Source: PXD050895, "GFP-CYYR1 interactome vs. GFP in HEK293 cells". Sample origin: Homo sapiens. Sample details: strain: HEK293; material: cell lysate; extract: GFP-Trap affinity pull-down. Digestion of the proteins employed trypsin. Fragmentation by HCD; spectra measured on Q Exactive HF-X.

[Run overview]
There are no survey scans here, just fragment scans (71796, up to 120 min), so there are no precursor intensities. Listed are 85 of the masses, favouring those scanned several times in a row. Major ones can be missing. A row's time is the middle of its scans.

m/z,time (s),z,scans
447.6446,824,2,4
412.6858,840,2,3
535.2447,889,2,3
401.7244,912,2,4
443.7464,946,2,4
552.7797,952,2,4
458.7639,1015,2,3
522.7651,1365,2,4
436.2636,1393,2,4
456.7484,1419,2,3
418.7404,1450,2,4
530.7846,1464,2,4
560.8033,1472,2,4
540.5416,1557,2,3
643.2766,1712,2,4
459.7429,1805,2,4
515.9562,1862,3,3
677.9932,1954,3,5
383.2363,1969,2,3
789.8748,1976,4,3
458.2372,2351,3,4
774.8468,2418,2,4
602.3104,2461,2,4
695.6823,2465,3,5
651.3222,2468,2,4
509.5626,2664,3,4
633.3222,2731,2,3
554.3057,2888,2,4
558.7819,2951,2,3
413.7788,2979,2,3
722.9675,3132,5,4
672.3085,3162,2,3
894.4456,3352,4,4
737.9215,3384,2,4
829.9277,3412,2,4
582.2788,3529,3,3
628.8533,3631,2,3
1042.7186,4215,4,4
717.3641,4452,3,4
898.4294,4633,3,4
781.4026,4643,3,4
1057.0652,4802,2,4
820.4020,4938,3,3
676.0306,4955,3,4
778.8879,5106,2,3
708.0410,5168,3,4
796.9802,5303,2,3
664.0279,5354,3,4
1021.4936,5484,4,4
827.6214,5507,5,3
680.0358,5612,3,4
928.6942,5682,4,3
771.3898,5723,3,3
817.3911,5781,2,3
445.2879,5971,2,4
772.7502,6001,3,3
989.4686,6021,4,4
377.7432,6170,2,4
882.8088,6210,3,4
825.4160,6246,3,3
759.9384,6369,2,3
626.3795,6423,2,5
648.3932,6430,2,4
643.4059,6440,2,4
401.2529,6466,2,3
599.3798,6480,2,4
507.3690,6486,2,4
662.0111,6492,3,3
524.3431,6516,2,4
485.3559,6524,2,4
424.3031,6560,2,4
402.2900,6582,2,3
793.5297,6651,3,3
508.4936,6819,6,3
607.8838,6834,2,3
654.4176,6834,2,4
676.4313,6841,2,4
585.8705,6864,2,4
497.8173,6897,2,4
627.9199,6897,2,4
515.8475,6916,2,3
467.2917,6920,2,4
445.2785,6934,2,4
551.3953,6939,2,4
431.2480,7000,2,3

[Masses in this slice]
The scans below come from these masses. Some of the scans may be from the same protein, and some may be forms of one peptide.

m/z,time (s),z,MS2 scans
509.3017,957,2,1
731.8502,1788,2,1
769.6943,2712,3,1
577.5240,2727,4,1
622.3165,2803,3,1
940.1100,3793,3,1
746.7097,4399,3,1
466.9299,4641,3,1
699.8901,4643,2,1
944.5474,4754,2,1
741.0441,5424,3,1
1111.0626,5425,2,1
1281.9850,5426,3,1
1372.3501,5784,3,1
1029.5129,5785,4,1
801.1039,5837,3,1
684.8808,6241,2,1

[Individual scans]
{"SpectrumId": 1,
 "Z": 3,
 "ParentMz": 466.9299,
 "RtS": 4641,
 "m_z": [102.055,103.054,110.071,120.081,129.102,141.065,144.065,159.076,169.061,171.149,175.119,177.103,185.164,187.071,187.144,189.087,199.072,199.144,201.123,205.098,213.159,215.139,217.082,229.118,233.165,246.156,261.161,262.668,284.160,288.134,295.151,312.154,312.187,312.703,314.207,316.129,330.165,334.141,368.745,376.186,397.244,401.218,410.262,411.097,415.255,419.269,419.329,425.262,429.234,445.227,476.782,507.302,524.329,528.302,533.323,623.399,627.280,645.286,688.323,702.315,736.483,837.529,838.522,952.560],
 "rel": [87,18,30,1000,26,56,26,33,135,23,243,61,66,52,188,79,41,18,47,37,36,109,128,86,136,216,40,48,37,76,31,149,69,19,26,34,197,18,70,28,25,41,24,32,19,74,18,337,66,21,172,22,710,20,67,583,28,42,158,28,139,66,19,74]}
Peptide call: EGFLDTLVVLHR
Certainty: 0.99
Annotation: a(1)+ (102.055); Imm-H (110.071); Imm-F (120.081); a(2)+ (159.076); b(2)-H2O+ (169.061); internal VV-CO (171.149); y(1)+ (175.119); internal GF-CO (177.103); internal LV-CO (185.164); b(2)+ (187.071); internal TL-CO (187.144); internal DT-CO (189.087); internal DT-H2O (199.072); internal VV (199.144); internal LD-CO (201.123); internal GF (205.098); internal LV (213.159); internal TL (215.139); internal DT (217.082); internal LD (229.118); internal FL-CO (233.165); internal FL (261.161); y(4)++ (262.668); y(2)-NH3+ (295.151); internal LDT-H2O (312.154); internal TLV (314.207); b(3)-H2O+ (316.129); internal LDT (330.165); b(3)+ (334.141); y(6)++ (368.745); internal FLD (376.186); y(7)-H2O++ (410.262); y(7)++ (419.269); y(3)+ (425.262); internal DTLV (429.234); y(8)++ (476.782); y(4)-NH3+ (507.302); y(4)+ (524.329); y(9)++ (533.323); y(5)+ (623.399); b(6)-H2O+ (645.286); y(6)+ (736.483); y(7)+ (837.529); y(8)+ (952.560)

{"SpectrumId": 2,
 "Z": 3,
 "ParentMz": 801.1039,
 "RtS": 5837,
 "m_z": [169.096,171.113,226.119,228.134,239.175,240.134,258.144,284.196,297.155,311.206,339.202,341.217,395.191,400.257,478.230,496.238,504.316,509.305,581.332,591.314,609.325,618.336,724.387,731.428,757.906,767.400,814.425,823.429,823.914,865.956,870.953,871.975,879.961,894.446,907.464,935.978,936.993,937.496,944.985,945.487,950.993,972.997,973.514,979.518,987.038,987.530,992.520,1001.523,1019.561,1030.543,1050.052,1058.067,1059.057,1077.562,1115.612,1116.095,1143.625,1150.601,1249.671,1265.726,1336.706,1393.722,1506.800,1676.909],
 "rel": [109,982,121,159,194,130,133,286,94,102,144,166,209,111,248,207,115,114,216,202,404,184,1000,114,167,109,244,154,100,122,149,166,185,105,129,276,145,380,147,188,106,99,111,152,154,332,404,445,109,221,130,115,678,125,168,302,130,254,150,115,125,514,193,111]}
Peptide call: GLLGSVMLDLDVLRGHPPAETLP with an M+1 precursor
Certainty: 0.90
Annotation: b(2)+ (171.113); internal LGS-H2O (240.134); internal LGS (258.144); b(3)+ (284.196); b(4)+ (341.217); internal PPAE (395.191); internal PPAET (496.238); b(6)-H2O+ (509.305); y(6)-H2O+ (609.325); y(7)+ (724.387); y(16)++ (871.975); y(17)++ (937.496); y(18)++ (987.038); y(19)++ (1030.543); y(20)-H2O++ (1050.052); y(20)++ (1059.057); b(21)-H2O++ (1077.562); y(21)++ (1115.612); b(16)+ (1676.909)

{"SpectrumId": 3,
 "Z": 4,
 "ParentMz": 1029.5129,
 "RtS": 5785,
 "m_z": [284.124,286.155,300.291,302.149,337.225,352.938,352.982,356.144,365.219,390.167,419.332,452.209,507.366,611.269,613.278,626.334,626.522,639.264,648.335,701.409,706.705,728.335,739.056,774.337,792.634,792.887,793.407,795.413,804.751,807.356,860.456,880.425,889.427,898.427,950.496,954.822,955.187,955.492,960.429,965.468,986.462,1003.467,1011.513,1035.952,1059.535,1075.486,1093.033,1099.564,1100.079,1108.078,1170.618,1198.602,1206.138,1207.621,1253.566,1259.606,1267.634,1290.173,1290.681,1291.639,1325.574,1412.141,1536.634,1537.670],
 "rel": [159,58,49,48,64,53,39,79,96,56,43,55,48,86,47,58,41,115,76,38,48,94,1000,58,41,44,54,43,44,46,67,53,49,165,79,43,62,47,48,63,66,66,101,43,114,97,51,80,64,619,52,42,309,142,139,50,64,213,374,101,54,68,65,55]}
Peptide call: VWLEDPASPEEPGEPAPVPPGFGAVYGEPDLVLEVSGRR
Certainty: 0.60
Annotation: internal DPA (284.124); b(2)+ (286.155); internal PGF (302.149); internal PEE (356.144); internal PAPV (365.219); internal PASPEE (611.269); internal PEEPGE (639.264); y(20)+++ (706.705); y(21)+++ (739.056); y(14)++ (795.413); y(25)+++ (860.456); b(8)-H2O+ (880.425); b(8)+ (898.427); y(28)+++ (954.822); y(20)++ (1059.535); y(21)-NH3++ (1099.564); y(21)++ (1108.078); y(23)++ (1206.138); b(11)+ (1253.566); y(25)++ (1290.173); y(25)++ 13C (1290.681)

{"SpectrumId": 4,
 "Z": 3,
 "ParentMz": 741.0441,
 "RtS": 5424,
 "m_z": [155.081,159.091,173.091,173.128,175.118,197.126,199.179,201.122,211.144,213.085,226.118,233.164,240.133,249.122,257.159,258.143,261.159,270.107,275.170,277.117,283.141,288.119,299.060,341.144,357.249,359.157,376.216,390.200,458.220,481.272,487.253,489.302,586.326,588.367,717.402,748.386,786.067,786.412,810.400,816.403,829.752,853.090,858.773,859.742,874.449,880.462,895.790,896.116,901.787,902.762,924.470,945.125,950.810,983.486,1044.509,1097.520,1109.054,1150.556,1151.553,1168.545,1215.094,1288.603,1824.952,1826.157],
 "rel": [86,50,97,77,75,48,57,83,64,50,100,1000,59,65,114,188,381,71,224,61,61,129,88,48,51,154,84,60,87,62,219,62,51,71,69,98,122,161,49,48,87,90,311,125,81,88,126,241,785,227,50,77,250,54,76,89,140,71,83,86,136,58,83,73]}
Peptide call: ATDAVGPQLSLANCYEVLSAAK
Certainty: 0.99
Annotation: b(2)-H2O+ (155.081); b(2)+ (173.091); y(2)-NH3+ (201.122); b(3)-H2O+ (270.107); b(3)+ (288.119); b(4)-H2O+ (341.144); b(4)+ (359.157); y(4)+ (376.216); b(5)+ (458.220); y(5)+ (489.302); y(6)+ (588.367); y(7)+ (717.402); y(8)+ (880.462); y(9)+ (983.486); y(10)+ (1097.520); y(11)-H2O+ (1150.556); y(11)-NH3+ (1151.553); y(11)+ (1168.545)

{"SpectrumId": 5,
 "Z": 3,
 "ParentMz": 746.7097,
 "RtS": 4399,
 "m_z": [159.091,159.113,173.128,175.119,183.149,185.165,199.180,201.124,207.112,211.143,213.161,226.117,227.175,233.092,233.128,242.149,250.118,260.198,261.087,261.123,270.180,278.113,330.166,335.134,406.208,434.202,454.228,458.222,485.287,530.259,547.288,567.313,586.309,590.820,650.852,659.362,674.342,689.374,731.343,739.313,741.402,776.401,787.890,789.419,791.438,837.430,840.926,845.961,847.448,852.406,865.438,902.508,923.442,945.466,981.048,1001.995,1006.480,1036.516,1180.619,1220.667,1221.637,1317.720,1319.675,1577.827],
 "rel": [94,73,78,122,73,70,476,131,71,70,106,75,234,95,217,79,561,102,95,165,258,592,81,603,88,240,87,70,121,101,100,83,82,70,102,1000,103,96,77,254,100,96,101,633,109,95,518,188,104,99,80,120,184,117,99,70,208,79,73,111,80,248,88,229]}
Peptide call: ILSEDPRWQDANFVLGSYK
Certainty: 0.60
Annotation: Imm-W (159.091); a(2)+ (199.180); b(2)+ (227.175); y(4)+ (454.228); y(5)+ (567.313); y(14)++ (840.926); y(17)++ (1006.480)
Likely interfering peptide: NYGVIIPYPPSNRYETLLK, 3+, precursor 746.40. Ions: y(2)+ (260.198); b(2)+ (278.113); b(3)+ (335.134); b(4)+ (434.202); b(5)+ (547.288); y(10)+ (1220.667); y(11)+ (1317.720); y(13)+ (1577.827)

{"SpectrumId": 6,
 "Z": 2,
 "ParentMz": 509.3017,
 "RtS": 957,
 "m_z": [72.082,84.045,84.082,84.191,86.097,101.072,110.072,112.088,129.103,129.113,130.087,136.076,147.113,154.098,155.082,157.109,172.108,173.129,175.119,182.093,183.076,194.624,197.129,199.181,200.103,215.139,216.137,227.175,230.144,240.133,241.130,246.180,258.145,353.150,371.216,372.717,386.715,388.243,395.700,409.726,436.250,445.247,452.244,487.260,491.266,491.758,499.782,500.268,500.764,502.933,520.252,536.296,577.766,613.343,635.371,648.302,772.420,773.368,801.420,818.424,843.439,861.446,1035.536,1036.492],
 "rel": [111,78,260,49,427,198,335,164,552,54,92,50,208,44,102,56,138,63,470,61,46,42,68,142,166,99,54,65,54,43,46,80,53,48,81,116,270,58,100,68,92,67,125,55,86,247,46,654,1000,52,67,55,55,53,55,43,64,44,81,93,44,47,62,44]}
Peptide call: RIHEVHVK
Certainty: 0.95
Annotation: Imm-V (72.082); Imm-E-H2O (84.045); Imm-K-NH3 (84.082); Imm-L/I (86.097); Imm-H (110.072); Imm-R-NH3 (112.088); y(1)-H2O+ (129.103); a(1)+ (129.113); y(1)-NH3+ (130.087); y(1)+ (147.113); y(2)+ (246.180); b(6)++ (386.715); b(7)++ (436.250); b(4)+ (536.296); b(5)+ (635.371); b(6)+ (772.420)

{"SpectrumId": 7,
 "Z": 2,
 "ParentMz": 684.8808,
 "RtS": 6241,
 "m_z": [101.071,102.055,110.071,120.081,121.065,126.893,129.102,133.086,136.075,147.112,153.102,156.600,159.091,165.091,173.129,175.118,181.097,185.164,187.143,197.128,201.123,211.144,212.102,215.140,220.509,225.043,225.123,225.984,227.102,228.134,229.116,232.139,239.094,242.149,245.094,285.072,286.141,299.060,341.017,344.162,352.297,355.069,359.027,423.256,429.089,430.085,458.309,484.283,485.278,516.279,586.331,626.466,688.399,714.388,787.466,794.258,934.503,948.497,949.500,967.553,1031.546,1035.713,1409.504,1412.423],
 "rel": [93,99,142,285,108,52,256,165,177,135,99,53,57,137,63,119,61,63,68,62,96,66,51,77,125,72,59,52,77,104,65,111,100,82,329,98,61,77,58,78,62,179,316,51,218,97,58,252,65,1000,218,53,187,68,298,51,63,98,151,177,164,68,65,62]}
Peptide call: [Gln->pyro-Glu]-QIIPM[Oxidation]VTELIGR
Certainty: 0.99
Annotation: Imm-Q (101.071); Imm-E (102.055); y(1)+ (175.118); a(2)+ (197.128); b(2)+ (225.123); y(2)+ (232.139); internal PM[Oxidation]V (344.162); y(4)+ (458.309); y(9)-CH4SO++ (484.283); y(9)++ (516.279); y(6)+ (688.399); y(7)+ (787.466); y(8)+ (934.503); y(9)-CH4SO+ (967.553); y(9)+ (1031.546)

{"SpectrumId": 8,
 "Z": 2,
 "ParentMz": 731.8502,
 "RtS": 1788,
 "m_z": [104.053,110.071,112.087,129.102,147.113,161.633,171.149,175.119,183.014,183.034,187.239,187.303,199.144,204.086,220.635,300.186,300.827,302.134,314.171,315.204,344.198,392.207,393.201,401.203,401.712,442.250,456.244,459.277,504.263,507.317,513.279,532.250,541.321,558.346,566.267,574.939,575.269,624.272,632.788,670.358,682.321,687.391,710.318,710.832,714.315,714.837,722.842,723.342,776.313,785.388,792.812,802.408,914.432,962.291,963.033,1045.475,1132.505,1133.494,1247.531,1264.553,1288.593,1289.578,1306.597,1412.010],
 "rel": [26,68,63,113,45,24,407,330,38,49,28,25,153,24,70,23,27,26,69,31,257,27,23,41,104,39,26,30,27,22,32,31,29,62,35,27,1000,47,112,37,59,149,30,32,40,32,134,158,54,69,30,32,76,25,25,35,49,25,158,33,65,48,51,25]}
Peptide call: VVDSMEDEVQRR
Certainty: 0.99
Annotation: Imm-M (104.053); Imm-R-NH3 (112.087); a(2)+ (171.149); y(1)+ (175.119); b(2)+ (199.144); internal VDS (302.134); b(3)+ (314.171); y(6)-NH3++ (393.201); b(4)+ (401.203); y(6)++ (401.712); y(3)-NH3+ (442.250); y(3)+ (459.277); internal EVQR (513.279); b(5)+ (532.250); y(4)-NH3+ (541.321); y(4)+ (558.346); y(9)-H2O++ (566.267); y(9)++ (575.269); y(10)-NH3++ (624.272); y(10)++ (632.788); y(5)-NH3+ (670.358); y(11)++ (682.321); y(5)+ (687.391); p-H2O++ (722.842); p-NH3++ (723.342); b(7)+ (776.313); y(6)-NH3+ (785.388); y(6)+ (802.408); y(7)-NH3+ (914.432); y(8)-NH3+ (1045.475); y(10)-NH3+ (1247.531); y(10)+ (1264.553); b(11)+ (1288.593)

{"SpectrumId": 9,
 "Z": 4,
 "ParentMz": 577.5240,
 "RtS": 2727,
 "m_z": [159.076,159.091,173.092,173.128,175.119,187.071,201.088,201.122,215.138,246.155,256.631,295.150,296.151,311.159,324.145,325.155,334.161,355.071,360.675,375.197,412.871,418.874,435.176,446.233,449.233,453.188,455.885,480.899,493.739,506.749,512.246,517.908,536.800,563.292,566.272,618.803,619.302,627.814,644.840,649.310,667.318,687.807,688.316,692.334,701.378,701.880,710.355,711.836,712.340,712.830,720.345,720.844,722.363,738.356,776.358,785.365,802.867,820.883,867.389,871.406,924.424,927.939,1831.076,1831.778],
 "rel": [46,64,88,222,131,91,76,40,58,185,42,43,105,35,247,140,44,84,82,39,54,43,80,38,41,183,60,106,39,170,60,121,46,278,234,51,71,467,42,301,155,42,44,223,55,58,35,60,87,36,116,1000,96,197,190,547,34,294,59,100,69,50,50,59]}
Peptide call: HWELTAEGEEIAREGSHEAR
Certainty: 0.98
Annotation: internal EG-CO (159.076); Imm-W (159.091); internal TA (173.092); y(1)+ (175.119); internal EG (187.071); internal AE (201.088); internal LT (215.138); y(2)+ (246.155); y(4)++ (256.631); a(2)+ (296.151); b(2)+ (324.145); b(5)-H2O++ (325.155); b(5)++ (334.161); b(6)-H2O++ (360.675); y(3)+ (375.197); y(11)+++ (418.874); b(3)-H2O+ (435.176); b(3)+ (453.188); y(13)+++ (480.899); y(9)++ (506.749); y(10)++ (563.292); b(4)+ (566.272); y(11)-H2O++ (618.803); y(11)-NH3++ (619.302); y(11)++ (627.814); b(5)-H2O+ (649.310); b(5)+ (667.318); y(12)++ (692.334); y(13)-H2O++ (711.836); y(13)-H2O++ 13C (712.340); b(6)-H2O+ (720.345); y(13)++ (720.844); b(6)+ (738.356); y(14)-H2O++ (776.358); y(15)++ (820.883); b(7)+ (867.389); y(16)++ (871.406); b(8)+ (924.424)

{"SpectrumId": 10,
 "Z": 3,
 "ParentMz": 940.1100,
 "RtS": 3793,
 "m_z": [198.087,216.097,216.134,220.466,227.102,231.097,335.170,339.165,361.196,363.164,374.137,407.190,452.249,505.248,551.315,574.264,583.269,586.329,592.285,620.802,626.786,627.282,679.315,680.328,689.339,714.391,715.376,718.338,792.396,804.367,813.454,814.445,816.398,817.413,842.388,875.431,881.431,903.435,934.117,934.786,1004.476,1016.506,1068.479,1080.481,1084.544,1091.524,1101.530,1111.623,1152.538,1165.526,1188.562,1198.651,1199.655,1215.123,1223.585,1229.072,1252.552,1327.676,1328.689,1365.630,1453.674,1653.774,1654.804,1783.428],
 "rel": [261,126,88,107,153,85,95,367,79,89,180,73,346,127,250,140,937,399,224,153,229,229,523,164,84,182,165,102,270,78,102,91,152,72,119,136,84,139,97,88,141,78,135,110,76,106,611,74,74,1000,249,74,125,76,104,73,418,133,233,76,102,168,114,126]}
Peptide call: GSAFSTSISKQETELSPEM[Oxidation]ISSGSWR
Certainty: 0.90
Annotation: b(3)-H2O+ (198.087); b(3)+ (216.097); internal SK (216.134); internal PE (227.102); internal ET (231.097); a(4)+ (335.170); y(2)+ (361.196); b(4)+ (363.164); internal PEM[Oxidation] (374.137); internal AFST (407.190); y(4)+ (505.248); y(5)-H2O+ (574.264); y(10)++ (583.269); y(5)+ (592.285); y(11)++ (626.786); y(6)+ (679.315); b(14)-H2O++ (718.338); y(7)+ (792.396); y(8)-CH4SO+ (875.431); p-H2O+++ (934.117); y(9)-CH4SO+ (1004.476); y(9)+ (1068.479); y(10)-CH4SO+ (1101.530); y(10)+ (1165.526); y(11)-CH4SO+ (1188.562); b(12)+ (1223.585); y(11)+ (1252.552); y(12)+ (1365.630); b(14)+ (1453.674); b(16)+ (1653.774)

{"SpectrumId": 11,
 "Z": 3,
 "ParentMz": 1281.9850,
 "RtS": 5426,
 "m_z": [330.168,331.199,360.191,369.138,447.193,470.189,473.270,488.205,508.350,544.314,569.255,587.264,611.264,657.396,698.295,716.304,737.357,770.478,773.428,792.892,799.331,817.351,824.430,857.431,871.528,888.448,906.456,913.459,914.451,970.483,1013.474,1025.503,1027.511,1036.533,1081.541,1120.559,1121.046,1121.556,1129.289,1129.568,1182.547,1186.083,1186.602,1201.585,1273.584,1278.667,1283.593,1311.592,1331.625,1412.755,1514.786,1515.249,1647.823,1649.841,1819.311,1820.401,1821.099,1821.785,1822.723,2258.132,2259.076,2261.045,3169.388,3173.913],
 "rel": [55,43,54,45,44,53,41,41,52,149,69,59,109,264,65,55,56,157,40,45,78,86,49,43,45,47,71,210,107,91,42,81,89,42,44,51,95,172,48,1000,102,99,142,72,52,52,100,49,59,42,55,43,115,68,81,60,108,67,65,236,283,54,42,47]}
Peptide call: TVEEGAETPVYLALLPPDATEPQGQLVHDKVVQNW
Certainty: 0.90
Annotation: b(3)+ (330.168); internal PVY (360.191); y(3)+ (447.193); internal PVYL (473.270); internal PVYLA (544.314); b(6)-H2O+ (569.255); b(6)+ (587.264); internal PPDATE (611.264); internal PVYLAL (657.396); b(7)-H2O+ (698.295); b(7)+ (716.304); y(6)+ (773.428); b(8)+ (817.351); y(14)++ (824.430); y(7)+ (888.448); b(10)+ (1013.474); y(8)+ (1025.503); y(20)-H2O++ (1120.559); y(20)-NH3++ (1121.046); y(20)-NH3++ 13C (1121.556); y(20)++ (1129.568); y(21)++ (1186.083); b(31)++ (1649.841); b(34)++ (1820.401); y(20)+ (2258.132)

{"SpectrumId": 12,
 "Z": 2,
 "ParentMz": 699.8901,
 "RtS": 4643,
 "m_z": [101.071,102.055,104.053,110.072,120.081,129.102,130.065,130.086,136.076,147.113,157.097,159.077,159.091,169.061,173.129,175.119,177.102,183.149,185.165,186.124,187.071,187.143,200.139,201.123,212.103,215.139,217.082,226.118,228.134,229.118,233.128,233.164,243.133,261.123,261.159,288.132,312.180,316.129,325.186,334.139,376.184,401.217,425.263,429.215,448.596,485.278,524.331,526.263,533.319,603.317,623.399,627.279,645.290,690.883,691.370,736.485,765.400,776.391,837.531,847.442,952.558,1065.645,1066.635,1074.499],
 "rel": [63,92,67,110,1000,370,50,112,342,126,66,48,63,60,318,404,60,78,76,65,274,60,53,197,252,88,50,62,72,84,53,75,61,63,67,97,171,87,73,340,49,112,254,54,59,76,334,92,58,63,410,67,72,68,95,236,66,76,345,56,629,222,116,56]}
The same neutral mass as scan 1, at another charge and at about the same time. Shared peaks include that scan's y(1)+, y(3)+, y(4)+, y(5)+, y(6)+, y(7)+, y(8)+ and y(9)++.
Peptide call: EGFLDTLVVLHR
Certainty: 0.99
Annotation: a(1)+ (102.055); Imm-H (110.072); Imm-F (120.081); a(2)+ (159.077); b(2)-H2O+ (169.061); y(1)+ (175.119); b(2)+ (187.071); internal TL-CO (187.143); internal LD-CO (201.123); internal TL (215.139); internal DT (217.082); internal LD (229.118); internal FL-CO (233.164); internal FL (261.159); y(2)+ (312.180); b(3)-H2O+ (316.129); b(3)+ (334.139); internal FLD (376.184); y(3)+ (425.263); b(4)-H2O+ (429.215); y(4)+ (524.331); y(9)++ (533.319); y(5)+ (623.399); b(6)-H2O+ (645.290); p-H2O++ (690.883); p-NH3++ (691.370); y(6)+ (736.485); b(7)+ (776.391); y(7)+ (837.531); y(8)+ (952.558); y(9)+ (1065.645)

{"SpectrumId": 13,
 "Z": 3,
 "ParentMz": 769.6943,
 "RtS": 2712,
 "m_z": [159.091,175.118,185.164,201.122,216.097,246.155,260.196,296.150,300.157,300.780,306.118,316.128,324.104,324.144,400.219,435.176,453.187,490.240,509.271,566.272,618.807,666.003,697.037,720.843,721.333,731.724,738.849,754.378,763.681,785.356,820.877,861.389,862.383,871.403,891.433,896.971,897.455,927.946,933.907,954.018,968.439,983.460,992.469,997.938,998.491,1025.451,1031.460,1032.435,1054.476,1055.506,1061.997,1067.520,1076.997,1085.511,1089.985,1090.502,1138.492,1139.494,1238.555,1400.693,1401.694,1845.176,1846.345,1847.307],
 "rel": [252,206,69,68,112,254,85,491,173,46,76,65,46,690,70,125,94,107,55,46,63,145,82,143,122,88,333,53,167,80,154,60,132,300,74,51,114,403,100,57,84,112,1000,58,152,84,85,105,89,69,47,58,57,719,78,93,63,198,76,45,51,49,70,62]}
Same neutral mass as scan 9, in a different charge state and at about the same time. The peaks in common include scan 9's b(2)+, b(3)+, b(4)+, y(1)+, y(2)+, y(13)++, y(15)++ and y(16)++.
Peptide call: HWELTAEGEEIAREGSHEAR
Certainty: 0.90
Annotation: Imm-W (159.091); y(1)+ (175.118); y(2)+ (246.155); a(2)+ (296.150); internal WE (316.128); b(2)+ (324.144); b(3)-H2O+ (435.176); b(3)+ (453.187); b(4)+ (566.272); y(11)-H2O++ (618.807); y(13)++ (720.843); p-H2O+++ (763.681); y(7)+ (785.356); y(15)++ (820.877); y(16)++ (871.403); y(17)++ (927.946); y(18)-H2O++ (983.460); y(18)++ (992.469); b(18)++ (1031.460); y(19)-NH3++ (1076.997); y(19)++ (1085.511)

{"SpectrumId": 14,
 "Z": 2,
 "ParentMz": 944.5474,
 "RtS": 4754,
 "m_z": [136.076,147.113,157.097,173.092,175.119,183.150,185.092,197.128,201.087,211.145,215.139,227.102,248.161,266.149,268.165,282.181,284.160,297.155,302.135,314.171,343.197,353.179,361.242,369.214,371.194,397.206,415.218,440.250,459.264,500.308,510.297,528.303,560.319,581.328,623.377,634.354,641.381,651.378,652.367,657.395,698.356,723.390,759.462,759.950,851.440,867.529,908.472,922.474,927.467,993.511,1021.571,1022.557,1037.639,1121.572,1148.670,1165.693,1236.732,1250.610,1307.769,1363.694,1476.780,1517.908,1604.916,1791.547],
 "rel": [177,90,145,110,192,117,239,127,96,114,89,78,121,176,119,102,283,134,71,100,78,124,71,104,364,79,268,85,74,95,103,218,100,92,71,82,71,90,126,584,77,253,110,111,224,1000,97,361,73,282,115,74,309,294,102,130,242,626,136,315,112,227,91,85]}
Peptide call: SPVSPLAAQGIPLPAQLTK
Certainty: 0.99
Annotation: y(1)+ (147.113); a(2)+ (157.097); internal PL-CO (183.150); b(2)+ (185.092); internal PV (197.128); internal PL (211.145); internal LT (215.139); y(2)+ (248.161); b(3)-H2O+ (266.149); internal GIP (268.165); internal PLA (282.181); b(3)+ (284.160); internal PAQ (297.155); a(4)+ (343.197); b(4)-H2O+ (353.179); y(3)+ (361.242); internal SPLA (369.214); b(4)+ (371.194); b(6)+ (581.328); b(7)-H2O+ (634.354); b(7)+ (652.367); y(6)+ (657.395); y(15)++ (759.462); y(8)+ (867.529); b(10)+ (908.472); b(11)+ (1021.571); y(10)+ (1037.639); y(11)-NH3+ (1148.670); y(11)+ (1165.693); y(12)+ (1236.732); y(13)+ (1307.769); y(15)+ (1517.908); y(16)+ (1604.916)

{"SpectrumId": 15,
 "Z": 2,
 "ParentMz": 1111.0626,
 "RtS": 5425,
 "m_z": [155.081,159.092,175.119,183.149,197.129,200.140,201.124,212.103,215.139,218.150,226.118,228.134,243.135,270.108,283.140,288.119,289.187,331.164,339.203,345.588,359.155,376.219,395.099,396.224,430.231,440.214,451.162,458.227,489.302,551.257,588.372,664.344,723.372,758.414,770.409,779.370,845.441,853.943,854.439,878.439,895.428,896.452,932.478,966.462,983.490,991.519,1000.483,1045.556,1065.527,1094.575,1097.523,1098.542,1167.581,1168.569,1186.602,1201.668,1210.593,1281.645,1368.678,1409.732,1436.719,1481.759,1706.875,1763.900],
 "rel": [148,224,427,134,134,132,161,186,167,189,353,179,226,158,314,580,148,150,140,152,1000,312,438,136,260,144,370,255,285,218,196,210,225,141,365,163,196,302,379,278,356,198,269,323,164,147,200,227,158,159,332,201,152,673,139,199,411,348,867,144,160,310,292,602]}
The same neutral mass as scan 4, in a different charge state and at about the same time. Shared peaks include scan 4's b(4)+, b(5)+, y(4)+, y(5)+, y(6)+, y(9)+, y(10)+ and y(11)+.
Peptide call: ATDAVGPQLSLANCYEVLSAAK
Certainty: 0.99
Annotation: b(2)-H2O+ (155.081); y(2)-H2O+ (200.140); y(2)-NH3+ (201.124); y(2)+ (218.150); internal PQ (226.118); internal AVG (228.134); b(3)-H2O+ (270.108); internal GPQ (283.140); b(3)+ (288.119); y(3)+ (289.187); internal PQL (339.203); b(4)+ (359.155); y(4)+ (376.219); internal GPQL (396.224); a(5)+ (430.231); b(5)-H2O+ (440.214); b(5)+ (458.227); y(5)+ (489.302); y(6)+ (588.372); y(16)-NH3++ (845.441); y(16)++ (853.943); y(16)++ 13C (854.439); y(9)-NH3+ (966.462); y(9)+ (983.490); y(10)+ (1097.523); y(11)+ (1168.569); y(12)+ (1281.645); y(13)+ (1368.678); y(14)+ (1481.759); y(16)+ (1706.875); y(17)+ (1763.900)

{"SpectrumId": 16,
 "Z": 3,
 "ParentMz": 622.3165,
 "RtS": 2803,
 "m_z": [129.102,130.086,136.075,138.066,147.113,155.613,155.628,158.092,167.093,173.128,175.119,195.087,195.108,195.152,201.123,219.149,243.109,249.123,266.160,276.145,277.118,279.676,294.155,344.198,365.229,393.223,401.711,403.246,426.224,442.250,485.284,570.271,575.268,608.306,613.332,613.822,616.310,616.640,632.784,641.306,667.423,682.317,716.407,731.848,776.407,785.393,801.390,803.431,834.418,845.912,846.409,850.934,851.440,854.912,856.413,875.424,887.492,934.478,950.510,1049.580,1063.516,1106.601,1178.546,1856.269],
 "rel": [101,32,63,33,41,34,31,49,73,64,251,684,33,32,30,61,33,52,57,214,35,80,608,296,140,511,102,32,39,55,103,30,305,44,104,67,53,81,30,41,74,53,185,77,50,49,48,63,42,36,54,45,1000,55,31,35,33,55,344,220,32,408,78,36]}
Relative to scan 8, this peptide measures about 402.24 Da heavier. Shared peaks include scan 8's y(1)+, y(6)++, y(9)++, y(10)++ and y(11)++. Moved by the same mass: that scan's b(3)+ to 716.407 (b(6)+ here), b(4)+ to 803.431 (b(7)+ here), b(5)+ to 934.478 (b(8)+ here), b(7)+ to 1178.546 (b(10)+ here).
Peptide call: VFRVVDSMEDEVQRR
Certainty: 0.99
Annotation: y(1)-NH3+ (158.092); y(1)+ (175.119); a(2)+ (219.149); y(4)++ (279.676); y(5)++ (344.198); y(6)++ (401.711); b(3)+ (403.246); y(3)-NH3+ (442.250); b(4)-NH3+ (485.284); y(9)++ (575.268); p-H2O+++ (616.310); p-NH3+++ (616.640); y(10)++ (632.784); y(11)++ (682.317); b(6)+ (716.407); y(12)++ (731.848); y(6)-NH3+ (785.393); y(13)-NH3++ (801.390); b(7)+ (803.431); b(14)++ (845.912); b(14)++ 13C (846.409); b(8)+ (934.478); b(9)+ (1063.516); b(10)+ (1178.546)
Likely interfering peptide: HGVVPLATYMR, 2+, precursor 622.33. Ions: b(2)+ (195.087); b(3)+ (294.155); b(4)+ (393.223); y(4)+ (570.271); y(5)+ (641.306); y(7)+ (851.440); y(8)+ (950.510); y(9)+ (1049.580); y(10)+ (1106.601)

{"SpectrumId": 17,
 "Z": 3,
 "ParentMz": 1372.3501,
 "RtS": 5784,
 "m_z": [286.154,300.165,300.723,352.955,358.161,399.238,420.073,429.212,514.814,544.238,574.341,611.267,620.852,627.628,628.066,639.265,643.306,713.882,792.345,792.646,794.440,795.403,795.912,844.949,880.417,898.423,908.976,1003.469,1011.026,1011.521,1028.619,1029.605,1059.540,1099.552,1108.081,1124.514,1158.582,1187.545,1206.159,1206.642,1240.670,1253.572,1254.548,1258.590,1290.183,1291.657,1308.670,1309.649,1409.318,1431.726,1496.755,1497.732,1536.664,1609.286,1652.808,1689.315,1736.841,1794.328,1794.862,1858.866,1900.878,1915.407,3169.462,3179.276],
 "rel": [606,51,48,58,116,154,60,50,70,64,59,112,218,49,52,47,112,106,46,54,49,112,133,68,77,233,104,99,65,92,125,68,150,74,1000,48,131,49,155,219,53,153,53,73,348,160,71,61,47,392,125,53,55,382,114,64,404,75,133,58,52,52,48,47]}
Peptide call: VWLEDPASPEEPGEPAPVPPGFGAVYGEPDLVLEVSGRR
Certainty: 0.99
Annotation: b(2)+ (286.154); internal LED (358.161); b(3)+ (399.238); internal WLE (429.212); y(9)++ (514.814); internal WLED (544.238); y(5)+ (574.341); internal PASPEE (611.267); y(11)++ (620.852); b(5)+ (643.306); y(13)++ (713.882); y(14)++ (795.403); y(15)++ (844.949); b(8)-H2O+ (880.417); b(8)+ (898.423); y(17)++ (908.976); y(19)++ (1011.026); y(19)++ 13C (1011.521); y(9)+ (1028.619); y(20)++ (1059.540); y(21)-NH3++ (1099.552); y(21)++ (1108.081); b(10)+ (1124.514); y(23)++ (1206.159); b(11)+ (1253.572); y(25)++ (1290.183); y(28)++ (1431.726); b(14)+ (1536.664); y(31)++ (1609.286); y(32)++ (1652.808); y(34)++ (1736.841); b(18)+ (1900.878)

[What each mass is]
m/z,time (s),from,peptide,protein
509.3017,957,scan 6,RIHEVHVK,FOXRED1
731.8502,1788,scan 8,VVDSMEDEVQRR,FARSA
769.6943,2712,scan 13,HWELTAEGEEIAREGSHEAR,FARSA
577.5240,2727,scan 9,HWELTAEGEEIAREGSHEAR,FARSA
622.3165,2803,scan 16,VFRVVDSMEDEVQRR,FARSA
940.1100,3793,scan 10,GSAFSTSISKQETELSPEM[Oxidation]ISSGSWR,FARSA
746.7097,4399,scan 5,ILSEDPRWQDANFVLGSYK (uncertain),"UNKL, if the peptide is right"
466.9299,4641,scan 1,EGFLDTLVVLHR,CDKN2A (or a close relative)
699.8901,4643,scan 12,EGFLDTLVVLHR,CDKN2A (or a close relative)
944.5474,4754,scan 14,SPVSPLAAQGIPLPAQLTK,KCTD15
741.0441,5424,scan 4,ATDAVGPQLSLANCYEVLSAAK,KBTBD11
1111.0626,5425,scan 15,ATDAVGPQLSLANCYEVLSAAK,KBTBD11
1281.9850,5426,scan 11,TVEEGAETPVYLALLPPDATEPQGQLVHDKVVQNW,CBR3
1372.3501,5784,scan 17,VWLEDPASPEEPGEPAPVPPGFGAVYGEPDLVLEVSGRR,KBTBD11
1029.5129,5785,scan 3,VWLEDPASPEEPGEPAPVPPGFGAVYGEPDLVLEVSGRR (uncertain),"KBTBD11, if the peptide is right"
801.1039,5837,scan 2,GLLGSVMLDLDVLRGHPPAETLP with an M+1 precursor,MTG1
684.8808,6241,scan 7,[Gln->pyro-Glu]-QIIPM[Oxidation]VTELIGR,MTG1

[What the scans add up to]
- Scans 2 and 7: 2 peptides of Mitochondrial ribosome-associated GTPase 1 (MTG1, Q9BT17). These scans cover residues 121-132 and 312-334 of its 334 residues.
- Scans 4, 15 and 17: 2 peptides of Kelch repeat and BTB domain-containing protein 11 (KBTBD11, O94819). These scans cover residues 112-150 and 223-244 of its 623 residues. Scan 3 may belong here too.
- Scans 8, 9, 10, 13 and 16: 4 peptides of Phenylalanine--tRNA ligase alpha subunit (FARSA, Q9Y285). These scans cover residues 60-79, 125-139 and 178-203 of its 508 residues.